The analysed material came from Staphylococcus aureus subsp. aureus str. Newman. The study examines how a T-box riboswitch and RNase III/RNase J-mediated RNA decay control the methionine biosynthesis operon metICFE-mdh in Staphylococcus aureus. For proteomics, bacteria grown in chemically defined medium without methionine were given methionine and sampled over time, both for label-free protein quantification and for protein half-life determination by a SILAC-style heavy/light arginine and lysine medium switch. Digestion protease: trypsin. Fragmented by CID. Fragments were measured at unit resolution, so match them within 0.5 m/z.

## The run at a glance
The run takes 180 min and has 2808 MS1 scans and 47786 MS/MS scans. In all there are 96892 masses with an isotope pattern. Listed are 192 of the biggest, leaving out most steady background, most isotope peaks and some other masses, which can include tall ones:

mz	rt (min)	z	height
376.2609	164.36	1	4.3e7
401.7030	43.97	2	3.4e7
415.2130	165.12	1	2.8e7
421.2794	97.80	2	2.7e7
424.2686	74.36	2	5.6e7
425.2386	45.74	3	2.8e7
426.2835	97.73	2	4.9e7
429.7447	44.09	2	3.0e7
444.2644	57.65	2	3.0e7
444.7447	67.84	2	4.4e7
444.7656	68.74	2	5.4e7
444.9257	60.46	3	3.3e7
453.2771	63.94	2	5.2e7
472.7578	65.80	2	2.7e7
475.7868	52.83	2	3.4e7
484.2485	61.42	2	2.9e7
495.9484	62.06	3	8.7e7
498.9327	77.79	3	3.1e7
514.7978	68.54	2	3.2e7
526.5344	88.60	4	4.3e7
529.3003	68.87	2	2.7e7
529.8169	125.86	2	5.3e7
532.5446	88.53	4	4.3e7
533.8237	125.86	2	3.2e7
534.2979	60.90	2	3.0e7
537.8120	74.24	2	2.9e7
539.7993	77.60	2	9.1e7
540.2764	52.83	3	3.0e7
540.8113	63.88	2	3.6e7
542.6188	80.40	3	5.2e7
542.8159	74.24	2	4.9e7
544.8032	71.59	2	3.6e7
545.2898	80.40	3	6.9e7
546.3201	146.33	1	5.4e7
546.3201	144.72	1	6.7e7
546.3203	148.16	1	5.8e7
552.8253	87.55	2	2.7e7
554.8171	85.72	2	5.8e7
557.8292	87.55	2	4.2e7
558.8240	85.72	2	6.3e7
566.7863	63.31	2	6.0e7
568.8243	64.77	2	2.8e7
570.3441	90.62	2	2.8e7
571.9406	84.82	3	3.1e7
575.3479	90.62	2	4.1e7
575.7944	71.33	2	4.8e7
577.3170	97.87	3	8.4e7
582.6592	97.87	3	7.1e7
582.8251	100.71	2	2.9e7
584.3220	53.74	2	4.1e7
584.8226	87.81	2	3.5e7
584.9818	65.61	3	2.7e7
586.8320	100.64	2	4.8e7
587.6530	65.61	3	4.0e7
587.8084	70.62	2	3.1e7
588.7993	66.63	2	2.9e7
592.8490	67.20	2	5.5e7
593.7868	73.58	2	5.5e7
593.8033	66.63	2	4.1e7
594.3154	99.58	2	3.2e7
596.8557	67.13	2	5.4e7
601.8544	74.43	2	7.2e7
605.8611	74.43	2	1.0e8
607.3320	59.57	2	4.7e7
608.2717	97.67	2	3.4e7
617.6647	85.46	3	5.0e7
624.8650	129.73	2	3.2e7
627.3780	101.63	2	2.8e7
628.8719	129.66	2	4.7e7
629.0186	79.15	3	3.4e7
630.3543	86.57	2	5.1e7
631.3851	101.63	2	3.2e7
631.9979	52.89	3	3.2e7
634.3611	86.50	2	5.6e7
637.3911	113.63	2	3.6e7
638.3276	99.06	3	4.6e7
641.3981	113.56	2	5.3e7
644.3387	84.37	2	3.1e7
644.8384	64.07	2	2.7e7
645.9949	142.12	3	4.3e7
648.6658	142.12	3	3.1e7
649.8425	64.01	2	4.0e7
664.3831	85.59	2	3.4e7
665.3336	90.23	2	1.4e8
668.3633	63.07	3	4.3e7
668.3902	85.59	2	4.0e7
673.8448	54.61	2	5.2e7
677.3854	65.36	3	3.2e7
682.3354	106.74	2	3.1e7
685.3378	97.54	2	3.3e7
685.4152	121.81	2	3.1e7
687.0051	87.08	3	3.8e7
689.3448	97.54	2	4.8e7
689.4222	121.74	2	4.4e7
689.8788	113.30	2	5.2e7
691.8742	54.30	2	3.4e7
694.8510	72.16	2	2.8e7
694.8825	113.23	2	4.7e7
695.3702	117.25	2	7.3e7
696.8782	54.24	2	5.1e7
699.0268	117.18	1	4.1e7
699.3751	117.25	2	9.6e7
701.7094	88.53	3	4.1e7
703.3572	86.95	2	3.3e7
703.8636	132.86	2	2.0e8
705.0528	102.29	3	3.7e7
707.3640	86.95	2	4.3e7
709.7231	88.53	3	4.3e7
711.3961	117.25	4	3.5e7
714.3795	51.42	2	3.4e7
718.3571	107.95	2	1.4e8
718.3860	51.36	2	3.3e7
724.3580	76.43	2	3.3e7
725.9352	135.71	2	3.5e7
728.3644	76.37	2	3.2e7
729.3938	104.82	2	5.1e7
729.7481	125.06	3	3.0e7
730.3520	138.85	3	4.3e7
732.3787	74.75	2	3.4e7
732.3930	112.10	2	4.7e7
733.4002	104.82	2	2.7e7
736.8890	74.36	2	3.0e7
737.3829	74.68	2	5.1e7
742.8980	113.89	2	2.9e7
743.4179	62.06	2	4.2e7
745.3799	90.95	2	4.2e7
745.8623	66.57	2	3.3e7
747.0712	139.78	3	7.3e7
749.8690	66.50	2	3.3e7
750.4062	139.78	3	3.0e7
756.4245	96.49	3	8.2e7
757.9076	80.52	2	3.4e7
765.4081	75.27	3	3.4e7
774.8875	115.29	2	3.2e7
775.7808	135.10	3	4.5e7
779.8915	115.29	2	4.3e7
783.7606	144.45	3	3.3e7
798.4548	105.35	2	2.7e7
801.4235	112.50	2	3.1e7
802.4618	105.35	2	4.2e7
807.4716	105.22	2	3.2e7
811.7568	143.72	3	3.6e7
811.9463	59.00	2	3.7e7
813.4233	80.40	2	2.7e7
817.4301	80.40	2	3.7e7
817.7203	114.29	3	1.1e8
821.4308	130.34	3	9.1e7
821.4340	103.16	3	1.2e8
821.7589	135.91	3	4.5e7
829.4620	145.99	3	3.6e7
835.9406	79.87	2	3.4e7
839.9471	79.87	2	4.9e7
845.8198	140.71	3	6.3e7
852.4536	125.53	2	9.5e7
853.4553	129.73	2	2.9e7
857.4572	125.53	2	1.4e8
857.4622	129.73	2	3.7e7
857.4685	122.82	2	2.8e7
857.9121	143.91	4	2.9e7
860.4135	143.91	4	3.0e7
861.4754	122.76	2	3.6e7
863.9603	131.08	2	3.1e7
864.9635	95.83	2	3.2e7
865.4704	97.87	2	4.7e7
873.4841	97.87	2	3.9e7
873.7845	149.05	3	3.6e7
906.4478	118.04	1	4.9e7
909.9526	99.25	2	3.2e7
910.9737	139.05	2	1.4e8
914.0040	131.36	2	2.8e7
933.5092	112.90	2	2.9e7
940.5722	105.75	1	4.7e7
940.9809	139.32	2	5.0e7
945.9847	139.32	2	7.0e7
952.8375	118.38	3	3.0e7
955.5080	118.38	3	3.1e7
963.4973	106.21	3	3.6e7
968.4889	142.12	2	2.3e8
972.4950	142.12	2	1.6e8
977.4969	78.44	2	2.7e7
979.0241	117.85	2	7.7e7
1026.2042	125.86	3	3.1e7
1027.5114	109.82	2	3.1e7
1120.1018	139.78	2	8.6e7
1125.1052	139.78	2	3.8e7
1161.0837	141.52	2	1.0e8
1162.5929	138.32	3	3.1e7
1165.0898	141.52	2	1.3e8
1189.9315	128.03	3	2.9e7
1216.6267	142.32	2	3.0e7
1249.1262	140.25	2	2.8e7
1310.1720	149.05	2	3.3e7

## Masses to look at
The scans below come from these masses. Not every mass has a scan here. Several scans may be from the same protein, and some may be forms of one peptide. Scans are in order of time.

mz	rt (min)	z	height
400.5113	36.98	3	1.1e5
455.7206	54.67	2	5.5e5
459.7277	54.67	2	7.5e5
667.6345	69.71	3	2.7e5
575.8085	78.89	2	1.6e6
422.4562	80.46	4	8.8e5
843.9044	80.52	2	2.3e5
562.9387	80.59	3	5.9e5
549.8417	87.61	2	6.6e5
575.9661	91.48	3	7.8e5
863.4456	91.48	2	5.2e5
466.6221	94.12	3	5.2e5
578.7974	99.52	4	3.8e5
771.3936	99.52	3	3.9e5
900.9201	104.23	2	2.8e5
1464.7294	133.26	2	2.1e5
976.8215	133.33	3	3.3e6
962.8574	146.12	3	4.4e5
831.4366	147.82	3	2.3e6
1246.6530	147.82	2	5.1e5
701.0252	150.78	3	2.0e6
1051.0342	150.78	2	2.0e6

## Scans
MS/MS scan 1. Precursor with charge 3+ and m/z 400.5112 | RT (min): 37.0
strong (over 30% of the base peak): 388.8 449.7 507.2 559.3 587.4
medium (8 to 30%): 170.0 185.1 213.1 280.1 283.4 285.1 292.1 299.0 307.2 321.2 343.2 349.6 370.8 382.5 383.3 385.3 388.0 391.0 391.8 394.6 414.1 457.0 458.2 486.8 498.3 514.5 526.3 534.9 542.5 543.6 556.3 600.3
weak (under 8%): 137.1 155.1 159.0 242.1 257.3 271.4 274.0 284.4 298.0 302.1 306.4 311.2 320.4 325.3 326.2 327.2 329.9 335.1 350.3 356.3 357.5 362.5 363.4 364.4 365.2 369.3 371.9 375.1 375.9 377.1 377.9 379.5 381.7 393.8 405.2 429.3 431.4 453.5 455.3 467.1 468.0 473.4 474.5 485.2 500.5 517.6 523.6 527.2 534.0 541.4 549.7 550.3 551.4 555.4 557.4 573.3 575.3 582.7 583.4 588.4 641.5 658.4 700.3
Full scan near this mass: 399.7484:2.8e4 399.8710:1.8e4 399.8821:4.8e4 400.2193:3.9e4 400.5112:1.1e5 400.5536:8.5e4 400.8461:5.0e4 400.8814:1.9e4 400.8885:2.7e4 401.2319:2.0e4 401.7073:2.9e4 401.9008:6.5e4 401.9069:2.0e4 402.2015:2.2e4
Matches: {"WDAEDQYHK(+8)": "99%"}
Source protein: Isoleucine--tRNA ligase (ileS, A6QG93)
Matched peaks: y8(2+) 507.2; y7(2+) 449.7; y5(2+) 349.6; y2 or y4(2+) 292.1; p-H2O(3+) 394.6; y6(2+) 414.1; y3 455.3; b2 302.1; y4 583.4; y1 155.1

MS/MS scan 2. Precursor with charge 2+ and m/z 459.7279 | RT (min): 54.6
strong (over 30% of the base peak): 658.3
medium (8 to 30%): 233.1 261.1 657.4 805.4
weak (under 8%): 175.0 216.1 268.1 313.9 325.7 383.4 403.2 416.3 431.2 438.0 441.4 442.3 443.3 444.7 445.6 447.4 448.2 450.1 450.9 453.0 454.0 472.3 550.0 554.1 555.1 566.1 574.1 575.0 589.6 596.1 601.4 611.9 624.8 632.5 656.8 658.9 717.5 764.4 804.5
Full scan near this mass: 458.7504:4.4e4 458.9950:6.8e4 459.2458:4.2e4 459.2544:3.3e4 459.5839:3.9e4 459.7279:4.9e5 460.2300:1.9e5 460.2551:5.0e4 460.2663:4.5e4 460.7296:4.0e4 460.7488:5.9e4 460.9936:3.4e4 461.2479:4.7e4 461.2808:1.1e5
Matches: {"IFGEMADK(+8)": "99%"}
Source protein: Isoleucine--tRNA ligase (ileS, A6QG93)
Matched peaks: y6 658.3; a2 233.1; b2 261.1; y7 805.4; p-H2O(2+) 450.9; b4 447.4; y4 472.3; b4+i 448.2

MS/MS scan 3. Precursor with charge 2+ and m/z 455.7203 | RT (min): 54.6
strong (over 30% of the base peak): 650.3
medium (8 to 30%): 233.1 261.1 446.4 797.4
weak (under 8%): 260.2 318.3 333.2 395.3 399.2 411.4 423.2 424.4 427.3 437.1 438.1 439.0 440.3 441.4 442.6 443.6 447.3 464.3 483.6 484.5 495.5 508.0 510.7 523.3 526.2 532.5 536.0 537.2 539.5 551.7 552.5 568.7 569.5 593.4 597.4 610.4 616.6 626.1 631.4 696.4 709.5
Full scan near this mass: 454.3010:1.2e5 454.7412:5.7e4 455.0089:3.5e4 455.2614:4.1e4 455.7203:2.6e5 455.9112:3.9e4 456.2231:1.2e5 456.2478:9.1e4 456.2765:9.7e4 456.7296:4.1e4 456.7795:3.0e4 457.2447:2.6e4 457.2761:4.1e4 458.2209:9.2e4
Compared with scan 2, the neutral mass is about 8.02 Da lighter. Shared peaks include that scan's b2. Shifted by that mass: that scan's y4 to 464.3, y6 to 650.3, y7 to 797.4.
Matches: {"IFGEMADK": "99%"}
Source protein: Isoleucine--tRNA ligase (ileS, A6QG93)
Matched peaks: y6 650.3; y7 797.4; b2 261.1; y4 464.3; y7(2+) 399.2

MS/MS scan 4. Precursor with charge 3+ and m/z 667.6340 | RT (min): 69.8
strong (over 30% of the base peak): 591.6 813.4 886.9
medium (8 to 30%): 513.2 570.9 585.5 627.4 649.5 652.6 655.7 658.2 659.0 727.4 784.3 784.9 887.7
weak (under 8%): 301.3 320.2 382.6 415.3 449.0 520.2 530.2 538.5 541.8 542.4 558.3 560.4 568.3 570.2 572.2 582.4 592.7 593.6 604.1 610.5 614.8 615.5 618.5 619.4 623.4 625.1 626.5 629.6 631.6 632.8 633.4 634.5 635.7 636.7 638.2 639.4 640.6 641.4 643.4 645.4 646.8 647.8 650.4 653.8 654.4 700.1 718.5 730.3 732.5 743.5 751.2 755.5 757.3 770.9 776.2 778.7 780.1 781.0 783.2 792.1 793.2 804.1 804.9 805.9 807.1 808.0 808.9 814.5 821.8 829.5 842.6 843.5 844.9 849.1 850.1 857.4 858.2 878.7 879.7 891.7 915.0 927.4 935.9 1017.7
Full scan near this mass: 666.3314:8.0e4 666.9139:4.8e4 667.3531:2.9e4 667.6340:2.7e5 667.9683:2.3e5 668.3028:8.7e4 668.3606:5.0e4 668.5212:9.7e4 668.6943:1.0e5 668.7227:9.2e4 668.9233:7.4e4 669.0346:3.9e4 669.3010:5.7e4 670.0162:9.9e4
Matches: {"EVFGDEAIDENGEMNR(+10)R(+10)": "99%"}
Source protein: Dephospho-CoA kinase (coaE, P63830)
Matched peaks: y15(3+) 591.6; y14(2+) 813.4; y15(2+) 886.9; y12(2+) 727.4; y13(2+) 784.9; y10(2+) 627.4; y9(2+) 570.9; y8(2+) 513.2

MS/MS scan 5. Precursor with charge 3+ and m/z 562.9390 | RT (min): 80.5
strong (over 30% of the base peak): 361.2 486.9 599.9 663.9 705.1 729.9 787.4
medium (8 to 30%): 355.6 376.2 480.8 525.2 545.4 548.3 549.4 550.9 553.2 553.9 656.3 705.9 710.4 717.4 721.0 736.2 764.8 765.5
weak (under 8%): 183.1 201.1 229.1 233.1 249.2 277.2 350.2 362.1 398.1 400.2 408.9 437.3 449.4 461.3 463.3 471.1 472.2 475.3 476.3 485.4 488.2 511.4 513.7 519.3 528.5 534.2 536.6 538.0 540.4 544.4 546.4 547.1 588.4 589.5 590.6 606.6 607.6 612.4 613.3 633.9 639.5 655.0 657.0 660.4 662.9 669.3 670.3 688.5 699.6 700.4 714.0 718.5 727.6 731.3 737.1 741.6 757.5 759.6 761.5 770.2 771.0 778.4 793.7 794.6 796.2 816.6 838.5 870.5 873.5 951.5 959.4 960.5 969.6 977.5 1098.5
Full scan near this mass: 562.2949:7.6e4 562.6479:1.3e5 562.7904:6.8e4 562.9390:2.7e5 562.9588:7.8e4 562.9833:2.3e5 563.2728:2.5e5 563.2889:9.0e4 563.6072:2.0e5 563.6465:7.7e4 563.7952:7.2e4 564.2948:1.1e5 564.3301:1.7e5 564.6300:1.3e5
Matches: {"LDFITHSYPHDWR": "99%"}
Source protein: Isoleucine--tRNA ligase (ileS, A6QG93)
Matched peaks: y11(2+) 729.9; y11(3+) 486.9; y12(2+) 787.4; y2 361.2; b11(2+) 663.9; y9(2+) 599.9; y10(2+) 656.3; y8(2+) 549.4; y12(3+) 525.2; y5 710.4; b3 376.2; y11-H2O(2+) 721.0; y7(2+) 480.8; y3 476.3; b8 977.5; y7 960.5; b2 229.1; y4 613.3; y6 873.5; a2 201.1; y2+i 362.1

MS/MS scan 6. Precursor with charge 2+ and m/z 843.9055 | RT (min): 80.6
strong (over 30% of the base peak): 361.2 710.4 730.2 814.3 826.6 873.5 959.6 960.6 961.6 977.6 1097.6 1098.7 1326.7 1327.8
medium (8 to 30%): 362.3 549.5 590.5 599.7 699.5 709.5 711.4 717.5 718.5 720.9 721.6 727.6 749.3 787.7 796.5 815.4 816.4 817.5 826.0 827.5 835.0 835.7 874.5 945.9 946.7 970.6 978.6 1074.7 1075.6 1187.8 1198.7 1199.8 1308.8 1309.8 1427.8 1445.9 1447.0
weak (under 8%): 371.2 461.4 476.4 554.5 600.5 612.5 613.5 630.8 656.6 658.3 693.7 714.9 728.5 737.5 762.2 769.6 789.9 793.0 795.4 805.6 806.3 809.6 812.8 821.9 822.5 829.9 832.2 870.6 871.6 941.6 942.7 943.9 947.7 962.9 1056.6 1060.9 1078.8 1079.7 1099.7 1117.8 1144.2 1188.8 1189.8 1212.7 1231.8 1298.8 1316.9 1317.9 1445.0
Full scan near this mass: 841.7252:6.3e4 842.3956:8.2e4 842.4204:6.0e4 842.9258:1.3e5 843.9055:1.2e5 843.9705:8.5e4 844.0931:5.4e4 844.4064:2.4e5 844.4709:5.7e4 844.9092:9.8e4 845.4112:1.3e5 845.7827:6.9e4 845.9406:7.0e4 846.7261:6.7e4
Same neutral mass as scan 5, at another charge and at about the same time. Recurring here: that scan's y2, y3, y5, y6, y7, y8(2+), y11(2+) and y12(2+).
Matches: {"LDFITHSYPHDWR": "99%"}
Source protein: Isoleucine--tRNA ligase (ileS, A6QG93)
Matched peaks: y11(2+) 730.2; y2 361.2; b11 1326.7; y5 710.4; y7 960.6; y8 1097.6; y6 873.5; b11+i 1327.8; y7+i 961.6; b8 977.6; y8+i 1098.7; b8-H2O 959.6; p-H2O(2+) 835.0; y9 1198.7; y5+i 711.4; b6 727.6; y9+i 1199.8; y12(2+) 787.7; b6-H2O 709.5; y6+i 874.5; b9 1074.7; b11-H2O 1308.8; b8+i 978.6; b7-H2O 796.5; b11-H2O+i 1309.8; y2+i 362.3; y8(2+) 549.5; b5 590.5; y3 476.4; y8-H2O 1079.7; b6+i 728.5; b9-H2O 1056.6; a4 461.4

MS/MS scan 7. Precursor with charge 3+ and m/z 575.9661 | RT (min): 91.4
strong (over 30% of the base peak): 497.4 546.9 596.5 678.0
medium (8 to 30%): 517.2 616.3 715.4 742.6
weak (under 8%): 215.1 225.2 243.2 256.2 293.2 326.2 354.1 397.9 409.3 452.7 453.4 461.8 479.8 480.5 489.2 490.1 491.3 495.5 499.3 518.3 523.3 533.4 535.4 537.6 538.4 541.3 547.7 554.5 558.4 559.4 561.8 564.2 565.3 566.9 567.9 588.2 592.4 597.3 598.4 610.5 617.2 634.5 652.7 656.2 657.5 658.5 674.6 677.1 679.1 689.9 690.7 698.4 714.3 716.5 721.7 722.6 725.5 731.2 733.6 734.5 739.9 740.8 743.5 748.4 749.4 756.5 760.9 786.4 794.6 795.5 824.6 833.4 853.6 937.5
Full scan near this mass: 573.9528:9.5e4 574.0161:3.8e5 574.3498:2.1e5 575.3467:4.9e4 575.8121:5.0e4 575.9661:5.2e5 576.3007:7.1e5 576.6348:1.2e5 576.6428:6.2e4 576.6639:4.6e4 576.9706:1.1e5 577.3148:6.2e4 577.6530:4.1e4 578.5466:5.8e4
Matches: {"ELEYVVAQHPFLDR(+10)": "99%"}
Source protein: Isoleucine--tRNA ligase (ileS, A6QG93)
Matched peaks: y9(2+) 546.9; y8(2+) 497.4; y10(2+) 596.5; y11(2+) 678.0; y12(2+) 742.6; b5-H2O 616.3; b4-H2O 517.2; b6-H2O 715.4; y7(2+) 461.8; b5-H2O+i 617.2; b3-H2O 354.1; b4-H2O+i 518.3; a2 215.1; b7-H2O 786.4; b6-H2O+i 716.5

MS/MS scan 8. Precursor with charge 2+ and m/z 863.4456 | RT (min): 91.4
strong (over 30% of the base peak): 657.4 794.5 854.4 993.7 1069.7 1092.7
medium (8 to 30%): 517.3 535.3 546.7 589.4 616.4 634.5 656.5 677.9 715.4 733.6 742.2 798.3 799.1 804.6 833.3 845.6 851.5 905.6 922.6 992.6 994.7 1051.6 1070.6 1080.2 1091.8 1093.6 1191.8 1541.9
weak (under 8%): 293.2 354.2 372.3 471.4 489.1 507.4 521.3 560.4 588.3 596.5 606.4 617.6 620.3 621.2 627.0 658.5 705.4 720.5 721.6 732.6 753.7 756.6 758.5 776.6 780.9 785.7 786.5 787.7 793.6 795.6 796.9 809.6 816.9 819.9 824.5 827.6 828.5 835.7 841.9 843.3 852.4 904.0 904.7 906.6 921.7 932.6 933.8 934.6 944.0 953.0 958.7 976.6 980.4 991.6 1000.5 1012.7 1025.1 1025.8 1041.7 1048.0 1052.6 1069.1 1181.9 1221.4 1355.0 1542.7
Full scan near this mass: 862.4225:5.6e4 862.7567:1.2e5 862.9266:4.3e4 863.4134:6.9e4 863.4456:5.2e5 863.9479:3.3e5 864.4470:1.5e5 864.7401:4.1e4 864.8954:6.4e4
Matches: {"ELEYVVAQHPFLDR(+10)": "99%"}
Source protein: Isoleucine--tRNA ligase (ileS, A6QG93)
Matched peaks: y8 993.7; y5 657.4; y9 1092.7; y6 794.5; b9 1069.7; p-H2O(2+) 854.4; y7 922.6; y10 1191.8; y11(2+) 677.9; b5-H2O 616.4; b7 804.6; y8+i 994.7; b4-H2O 517.3; b6 733.6; y9+i 1093.6; b5 634.5; y7-NH3 905.6; b4 535.3; b6-H2O 715.4; b13 1541.9; b9+i 1070.6; y10(2+) 596.5; a5 606.4; b8 932.6; y11 1355.0; y5+i 658.5; b3 372.3; y6+i 795.6; b7-H2O 786.5; y4 560.4; a4 507.4; y7-NH3+i 906.6; a9 1041.7; b13+i 1542.7

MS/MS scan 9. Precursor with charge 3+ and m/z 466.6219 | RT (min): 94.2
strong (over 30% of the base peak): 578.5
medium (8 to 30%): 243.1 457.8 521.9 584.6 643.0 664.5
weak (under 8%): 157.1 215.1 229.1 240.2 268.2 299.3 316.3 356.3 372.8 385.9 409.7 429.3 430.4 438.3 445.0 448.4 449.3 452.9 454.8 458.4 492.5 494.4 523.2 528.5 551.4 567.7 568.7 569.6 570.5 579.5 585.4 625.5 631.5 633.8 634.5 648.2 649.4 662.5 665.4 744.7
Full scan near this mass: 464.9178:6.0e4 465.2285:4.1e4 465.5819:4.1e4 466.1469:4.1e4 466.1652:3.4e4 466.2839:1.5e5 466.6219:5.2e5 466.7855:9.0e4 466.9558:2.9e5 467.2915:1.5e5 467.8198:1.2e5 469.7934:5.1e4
Matches: {"LELNAIIHPIVR(+10)": "99%"}
Source protein: Dephospho-CoA kinase (coaE, P63830)
Matched peaks: y10(2+) 578.5; y11(2+) 643.0; y9(2+) 521.9; b2 243.1; a2 215.1; y4 494.4; y6(2+) 372.8; y6 744.7; y5(2+) 316.3; y5 631.5

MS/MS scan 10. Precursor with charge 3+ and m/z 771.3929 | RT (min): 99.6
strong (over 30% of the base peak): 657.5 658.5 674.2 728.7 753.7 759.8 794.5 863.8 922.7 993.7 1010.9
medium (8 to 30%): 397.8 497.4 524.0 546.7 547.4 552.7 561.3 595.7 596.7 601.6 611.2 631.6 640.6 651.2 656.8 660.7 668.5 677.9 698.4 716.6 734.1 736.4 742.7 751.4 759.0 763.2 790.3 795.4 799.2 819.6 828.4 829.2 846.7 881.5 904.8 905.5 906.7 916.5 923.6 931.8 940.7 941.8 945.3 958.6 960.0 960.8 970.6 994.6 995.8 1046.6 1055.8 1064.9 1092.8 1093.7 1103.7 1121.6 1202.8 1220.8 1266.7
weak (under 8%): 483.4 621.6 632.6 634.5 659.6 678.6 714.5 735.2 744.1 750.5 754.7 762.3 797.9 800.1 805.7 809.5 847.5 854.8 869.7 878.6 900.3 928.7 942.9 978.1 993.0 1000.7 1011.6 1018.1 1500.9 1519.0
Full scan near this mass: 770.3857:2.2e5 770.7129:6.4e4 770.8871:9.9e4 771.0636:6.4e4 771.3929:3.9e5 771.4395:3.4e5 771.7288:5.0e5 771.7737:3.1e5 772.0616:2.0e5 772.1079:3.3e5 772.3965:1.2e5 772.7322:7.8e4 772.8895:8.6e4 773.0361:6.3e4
Relative to scan 8, this peptide measures about 586.28 Da heavier. The peaks in common include scan 8's y5, y6, y7, y8, y10(2+) and y11(2+). Moved by the same mass: scan 8's b3 to 958.6 (b8 here), b4 to 1121.6 (b9 here), b5 to 1220.8 (b10 here), b8 to 1519.0 (b13 here).
Matches: {"EYTGK(+8)ELEYVVAQHPFLDR(+10)": "99%"}
Source protein: Isoleucine--tRNA ligase (ileS, A6QG93)
Matched peaks: y5 657.5; b13(2+) 759.8; y17(3+) 674.2; y6 794.5; y18(3+) 728.7; y8 993.7; y14(2+) 863.8; y17(2+) 1010.9; y5+i 658.5; y7 922.7; b14-H2O(2+) 819.6; b18(2+) 1064.9; b18-H2O(2+) 1055.8; y10(2+) 596.7; y13(2+) 799.2; y8+i 994.6; y6+i 795.4; y12(2+) 742.7; b10 1220.8; y8(2+) 497.4; y15(2+) 931.8; b9(2+) 561.3; b9 1121.6; b10-H2O 1202.8; y6(2+) 397.8; b10(2+) 611.2; y11(2+) 677.9; y7+i 923.6; b11(2+) 660.7; b16-H2O(2+) 941.8; y7-NH3 905.5; b6-H2O 698.4; b8 958.6; b6 716.6; b13-H2O 1500.9; y14-H2O(2+) 854.8; b13 1519.0

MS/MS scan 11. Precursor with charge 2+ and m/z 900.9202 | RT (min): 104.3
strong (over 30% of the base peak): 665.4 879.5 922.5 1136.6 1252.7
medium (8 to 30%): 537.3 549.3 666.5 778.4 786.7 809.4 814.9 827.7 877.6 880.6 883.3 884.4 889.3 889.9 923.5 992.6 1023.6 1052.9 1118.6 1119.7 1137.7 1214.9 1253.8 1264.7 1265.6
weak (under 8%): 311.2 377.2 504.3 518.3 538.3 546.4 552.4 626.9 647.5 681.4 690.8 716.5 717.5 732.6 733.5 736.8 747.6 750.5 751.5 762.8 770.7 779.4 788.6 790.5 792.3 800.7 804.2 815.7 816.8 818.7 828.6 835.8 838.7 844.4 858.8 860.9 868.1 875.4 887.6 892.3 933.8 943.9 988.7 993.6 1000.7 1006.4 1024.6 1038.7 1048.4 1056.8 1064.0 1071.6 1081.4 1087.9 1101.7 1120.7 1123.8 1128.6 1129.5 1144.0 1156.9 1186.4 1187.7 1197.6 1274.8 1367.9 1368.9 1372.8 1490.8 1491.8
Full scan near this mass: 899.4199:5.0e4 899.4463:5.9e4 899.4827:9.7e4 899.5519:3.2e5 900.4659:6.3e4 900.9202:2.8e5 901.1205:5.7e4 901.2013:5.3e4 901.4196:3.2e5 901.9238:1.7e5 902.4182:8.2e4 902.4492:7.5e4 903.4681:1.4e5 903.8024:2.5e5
Matches: {"GDFNDPYITLKPEYE": "99%"}
Source protein: Isoleucine--tRNA ligase (ileS, A6QG93)
Matched peaks: y7 879.5; y5 665.4; b8 922.5; y10 1252.7; b10 1136.6; y7+i 880.6; y4 537.3; y6 778.4; y10+i 1253.8; b14(2+) 827.7; b11 1264.7; b8+i 923.5; b5 549.3; y8 992.6; y5+i 666.5; b10-H2O 1118.6; b7 809.4; y13(2+) 814.9; b10-H2O+i 1119.7; b9 1023.6; b11+i 1265.6; y8+i 993.6; b13 1490.8; y5-H2O 647.5; y6+i 779.4; b9-NH3 1006.4; y4+i 538.3; y2 311.2; b7-NH3 792.3; y10(2+) 626.9; b13+i 1491.8; b9+i 1024.6

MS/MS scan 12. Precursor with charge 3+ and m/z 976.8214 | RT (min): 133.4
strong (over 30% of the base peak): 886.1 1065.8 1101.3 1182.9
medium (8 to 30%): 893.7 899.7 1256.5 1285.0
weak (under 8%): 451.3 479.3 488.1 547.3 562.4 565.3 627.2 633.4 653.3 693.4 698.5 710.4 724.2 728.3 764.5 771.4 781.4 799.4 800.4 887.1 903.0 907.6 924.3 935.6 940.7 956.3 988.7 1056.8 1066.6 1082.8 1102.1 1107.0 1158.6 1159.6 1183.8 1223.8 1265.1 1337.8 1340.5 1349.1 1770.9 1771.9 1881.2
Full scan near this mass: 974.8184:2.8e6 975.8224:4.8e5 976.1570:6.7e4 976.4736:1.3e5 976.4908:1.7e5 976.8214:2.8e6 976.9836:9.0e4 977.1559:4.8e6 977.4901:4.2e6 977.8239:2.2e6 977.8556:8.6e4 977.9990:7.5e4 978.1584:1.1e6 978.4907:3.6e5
Matches: {"TMQGFYAPYVPGWDTHGLPIEQALTK(+8)": "90%"}
Source protein: Isoleucine--tRNA ligase (ileS, A6QG93)
Matched peaks: y19(2+) 1065.8; y21(2+) 1182.9; y20(2+) 1101.3; y16(2+) 886.1; y23(2+) 1285.0; y24(3+) 899.7; y22(2+) 1256.5; y24-H2O(3+) 893.7; b7-H2O 781.4; b7 799.4; y17(2+) 935.6; y24(2+) 1349.1; b10 1158.6; y8 907.6; b6 728.3; y19-H2O(2+) 1056.8; b7+i 800.4; b10+i 1159.6; y16 1770.9

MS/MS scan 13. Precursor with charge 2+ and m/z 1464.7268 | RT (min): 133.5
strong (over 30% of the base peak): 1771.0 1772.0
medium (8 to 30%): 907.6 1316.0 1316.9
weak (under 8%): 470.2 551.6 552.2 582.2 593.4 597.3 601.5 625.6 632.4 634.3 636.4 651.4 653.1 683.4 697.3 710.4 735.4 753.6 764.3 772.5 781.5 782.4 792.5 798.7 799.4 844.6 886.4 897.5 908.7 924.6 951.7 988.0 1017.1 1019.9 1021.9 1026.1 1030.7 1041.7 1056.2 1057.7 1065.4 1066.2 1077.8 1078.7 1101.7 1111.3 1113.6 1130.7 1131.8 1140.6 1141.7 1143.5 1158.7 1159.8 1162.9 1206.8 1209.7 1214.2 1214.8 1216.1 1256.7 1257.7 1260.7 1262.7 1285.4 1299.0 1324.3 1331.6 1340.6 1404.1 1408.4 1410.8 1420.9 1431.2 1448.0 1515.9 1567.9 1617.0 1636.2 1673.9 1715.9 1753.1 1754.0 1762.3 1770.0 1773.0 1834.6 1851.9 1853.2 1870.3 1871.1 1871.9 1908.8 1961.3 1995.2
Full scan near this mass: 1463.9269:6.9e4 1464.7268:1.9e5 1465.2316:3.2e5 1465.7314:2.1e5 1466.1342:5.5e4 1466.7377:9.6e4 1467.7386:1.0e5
The same neutral mass as scan 12, in a different charge state and at about the same time. The peaks in common include that scan's b7, b10, y8 and y16.
Matches: {"TMQGFYAPYVPGWDTHGLPIEQALTK(+8)": "99%"}
Source protein: Isoleucine--tRNA ligase (ileS, A6QG93)
Matched peaks: y16 1771.0; y16+i 1772.0; y8 907.6; y12 1316.0; y12+i 1316.9; y17 1870.3; y16-H2O 1753.1; y10 1077.8; b10 1158.7; y17+i 1871.1; b9-H2O 1041.7; b7-H2O 781.5; b10-H2O 1140.6; y11 1214.8; y8+i 908.7; y14 1617.0; y10+i 1078.7; b7 799.4; b6-H2O 710.4; y7-H2O 792.5; b16 1851.9; y15 1673.9; b17 1908.8; a10 1130.7; y5-NH3 551.6

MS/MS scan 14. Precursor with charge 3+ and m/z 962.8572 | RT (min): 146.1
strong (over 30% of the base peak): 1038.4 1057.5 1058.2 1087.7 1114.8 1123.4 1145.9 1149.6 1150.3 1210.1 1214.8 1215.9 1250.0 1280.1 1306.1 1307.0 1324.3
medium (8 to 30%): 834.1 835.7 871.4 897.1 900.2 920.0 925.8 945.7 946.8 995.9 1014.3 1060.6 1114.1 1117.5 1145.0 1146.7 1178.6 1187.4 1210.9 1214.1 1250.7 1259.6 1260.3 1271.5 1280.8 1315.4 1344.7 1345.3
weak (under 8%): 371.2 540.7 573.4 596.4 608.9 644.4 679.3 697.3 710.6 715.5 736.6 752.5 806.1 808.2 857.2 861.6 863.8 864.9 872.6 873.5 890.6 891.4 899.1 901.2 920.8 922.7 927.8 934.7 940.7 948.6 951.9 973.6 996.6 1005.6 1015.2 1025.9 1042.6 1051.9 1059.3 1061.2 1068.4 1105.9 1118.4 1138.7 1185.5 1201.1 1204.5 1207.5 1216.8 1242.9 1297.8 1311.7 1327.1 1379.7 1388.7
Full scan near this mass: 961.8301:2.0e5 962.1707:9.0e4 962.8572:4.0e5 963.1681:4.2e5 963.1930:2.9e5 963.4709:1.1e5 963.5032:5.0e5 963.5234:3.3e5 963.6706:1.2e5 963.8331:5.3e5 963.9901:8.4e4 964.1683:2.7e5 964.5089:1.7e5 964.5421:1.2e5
Matches: {"YIIAEALSDAVAEALDWDK(+8)ASIK(+8)LEK(+8)": "35%", "none of these": "65%"}
Source protein: Isoleucine--tRNA ligase (ileS, A6QG93), if the peptide is right
Matched peaks: y21(2+) 1149.6; y19(2+) 1057.5; y24(2+) 1306.1; y20(2+) 1114.1; y15(2+) 871.4; y22(2+) 1214.1; y14(2+) 835.7; b8 861.6; y8 940.7; y6-H2O 715.5

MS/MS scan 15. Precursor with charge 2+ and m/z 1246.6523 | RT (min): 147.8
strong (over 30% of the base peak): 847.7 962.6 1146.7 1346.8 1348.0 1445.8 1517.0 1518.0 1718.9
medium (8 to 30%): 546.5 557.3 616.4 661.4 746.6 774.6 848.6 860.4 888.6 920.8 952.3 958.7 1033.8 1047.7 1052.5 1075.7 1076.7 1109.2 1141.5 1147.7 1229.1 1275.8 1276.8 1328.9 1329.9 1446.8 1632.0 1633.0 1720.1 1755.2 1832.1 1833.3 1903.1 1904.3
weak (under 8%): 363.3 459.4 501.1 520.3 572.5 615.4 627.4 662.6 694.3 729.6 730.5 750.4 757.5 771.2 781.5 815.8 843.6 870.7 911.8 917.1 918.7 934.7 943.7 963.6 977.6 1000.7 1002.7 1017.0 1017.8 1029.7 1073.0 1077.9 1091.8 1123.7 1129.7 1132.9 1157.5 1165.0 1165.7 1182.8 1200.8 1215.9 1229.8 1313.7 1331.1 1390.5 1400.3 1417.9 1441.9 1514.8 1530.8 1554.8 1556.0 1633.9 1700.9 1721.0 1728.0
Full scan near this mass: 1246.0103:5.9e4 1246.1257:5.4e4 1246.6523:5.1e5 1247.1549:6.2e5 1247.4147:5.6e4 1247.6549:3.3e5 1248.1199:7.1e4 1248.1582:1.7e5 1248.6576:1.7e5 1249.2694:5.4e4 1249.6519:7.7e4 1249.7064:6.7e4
Matches: {"YIIAEALSDAVAEALDWDKASIK": "99%"}
Source protein: Isoleucine--tRNA ligase (ileS, A6QG93)
Matched peaks: y12 1346.8; y10 or b11 1146.7; y14 1517.0; y16 1718.9; y12+i 1348.0; y7 847.7; y13 1445.8; y14+i 1518.0; y8 962.6; y16+i 1720.1; y15 1632.0; y9 1075.7; y15+i 1633.0; y13+i 1446.8; y11 1275.8; y17 1832.1; b10 1047.7; y17+i 1833.3; y18(2+) 952.3; y18 1903.1; y7+i 848.6; y5 546.5; b6 or y6 661.4; y18+i 1904.3; y9+i 1076.7; y11+i 1276.8; a7 746.6; b13-H2O or y12-H2O 1328.9; b7 774.6; b9-H2O 958.7; b12-NH3 1200.8; y8+i 963.6; b10-H2O 1029.7; b8-H2O 843.6; b15 1530.8; b14 1417.9; b5-H2O 572.5; y16-H2O 1700.9

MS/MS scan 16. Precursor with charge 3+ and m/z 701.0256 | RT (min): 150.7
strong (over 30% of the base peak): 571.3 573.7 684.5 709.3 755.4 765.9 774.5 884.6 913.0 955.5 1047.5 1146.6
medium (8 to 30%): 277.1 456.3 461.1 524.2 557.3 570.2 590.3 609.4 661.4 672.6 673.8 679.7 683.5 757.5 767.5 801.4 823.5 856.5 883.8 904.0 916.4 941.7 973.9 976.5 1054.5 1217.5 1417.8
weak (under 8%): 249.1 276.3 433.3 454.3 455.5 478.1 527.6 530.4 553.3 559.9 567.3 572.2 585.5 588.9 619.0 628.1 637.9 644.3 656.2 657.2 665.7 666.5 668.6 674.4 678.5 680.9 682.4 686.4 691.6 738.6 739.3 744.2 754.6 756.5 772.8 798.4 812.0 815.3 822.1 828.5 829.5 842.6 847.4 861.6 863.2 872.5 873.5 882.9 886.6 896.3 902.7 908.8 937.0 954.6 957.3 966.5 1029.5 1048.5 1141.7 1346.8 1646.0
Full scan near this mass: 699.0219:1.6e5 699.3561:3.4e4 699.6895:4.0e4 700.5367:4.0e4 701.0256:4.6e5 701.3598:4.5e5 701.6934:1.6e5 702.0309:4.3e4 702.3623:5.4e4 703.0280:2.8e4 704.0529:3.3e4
Relative to scan 15, this peptide measures about 391.24 Da lighter. The peaks in common include scan 15's b7, b10 and b14. Moved by the same mass: that scan's y7 to 456.3 (y3 here), y8 to 571.3 (y4 here), y9 to 684.5 (y5 here), y11 to 884.6 (y7 here), y12 to 955.5 (y8 here).
Matches: {"YIIAEALSDAVAEALDWDK(+8)": "99%"}
Source protein: Isoleucine--tRNA ligase (ileS, A6QG93)
Matched peaks: y4 571.3; b15(2+) 765.9; y5 684.5; b11 1146.6; b11(2+) 573.7; y8 955.5; b14(2+) 709.3; y6 755.4; b10 1047.5; y7 884.6; b7 774.5; y17(2+) 913.0; b13(2+) 673.8; b17(2+) 916.4; b5 590.3; y3 456.3; b12(2+) 609.4; b10(2+) 524.2; y17-H2O(2+) 904.0; y16(2+) 856.5; b12 1217.5; b16(2+) 823.5; b6 661.4; b9 976.5; b18(2+) 973.9; b2 277.1; b14 1417.8; y9 1054.5; b4 461.1; b8 861.6; b16 1646.0; b13 1346.8; y4+i 572.2; y4-H2O 553.3; b10+i 1048.5

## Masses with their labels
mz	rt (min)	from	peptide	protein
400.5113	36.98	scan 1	WDAEDQYHK(+8)	ileS
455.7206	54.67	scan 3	IFGEMADK	ileS
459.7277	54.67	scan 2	IFGEMADK(+8)	ileS
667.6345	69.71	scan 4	EVFGDEAIDENGEMNR(+10)R(+10)	coaE
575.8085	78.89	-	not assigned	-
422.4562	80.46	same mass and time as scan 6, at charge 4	LDFITHSYPHDWR	ileS
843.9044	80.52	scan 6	LDFITHSYPHDWR	ileS
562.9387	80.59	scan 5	LDFITHSYPHDWR	ileS
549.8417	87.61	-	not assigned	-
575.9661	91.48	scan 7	ELEYVVAQHPFLDR(+10)	ileS
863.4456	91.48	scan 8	ELEYVVAQHPFLDR(+10)	ileS
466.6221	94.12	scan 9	LELNAIIHPIVR(+10)	coaE
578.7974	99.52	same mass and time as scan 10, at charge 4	EYTGK(+8)ELEYVVAQHPFLDR(+10)	ileS
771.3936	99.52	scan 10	EYTGK(+8)ELEYVVAQHPFLDR(+10)	ileS
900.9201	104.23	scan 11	GDFNDPYITLKPEYE	ileS
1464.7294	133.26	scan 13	TMQGFYAPYVPGWDTHGLPIEQALTK(+8)	ileS
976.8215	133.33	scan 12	TMQGFYAPYVPGWDTHGLPIEQALTK(+8)	ileS
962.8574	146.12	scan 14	YIIAEALSDAVAEALDWDK(+8)ASIK(+8)LEK(+8) (only a guess)	ileS, if the peptide is right
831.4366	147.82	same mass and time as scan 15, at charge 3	YIIAEALSDAVAEALDWDKASIK	ileS
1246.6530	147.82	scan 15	YIIAEALSDAVAEALDWDKASIK	ileS
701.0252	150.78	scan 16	YIIAEALSDAVAEALDWDK(+8)	ileS
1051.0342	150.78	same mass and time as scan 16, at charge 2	YIIAEALSDAVAEALDWDK(+8)	ileS

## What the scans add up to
- Scans 1, 2, 3, 5, 6, 7, 8, 10, 11, 12, 13, 15 and 16: 9 peptides of Isoleucine--tRNA ligase (ileS, A6QG93). These scans cover residues 31-39, 82-107, 146-160, 166-173, 261-283, 287-305 and 387-399 of its 917 residues. Scan 14 may belong here too.
- Scans 4 and 9: 2 peptides of Dephospho-CoA kinase (coaE, P63830). These scans cover residues 52-68 and 82-93 of its 207 residues.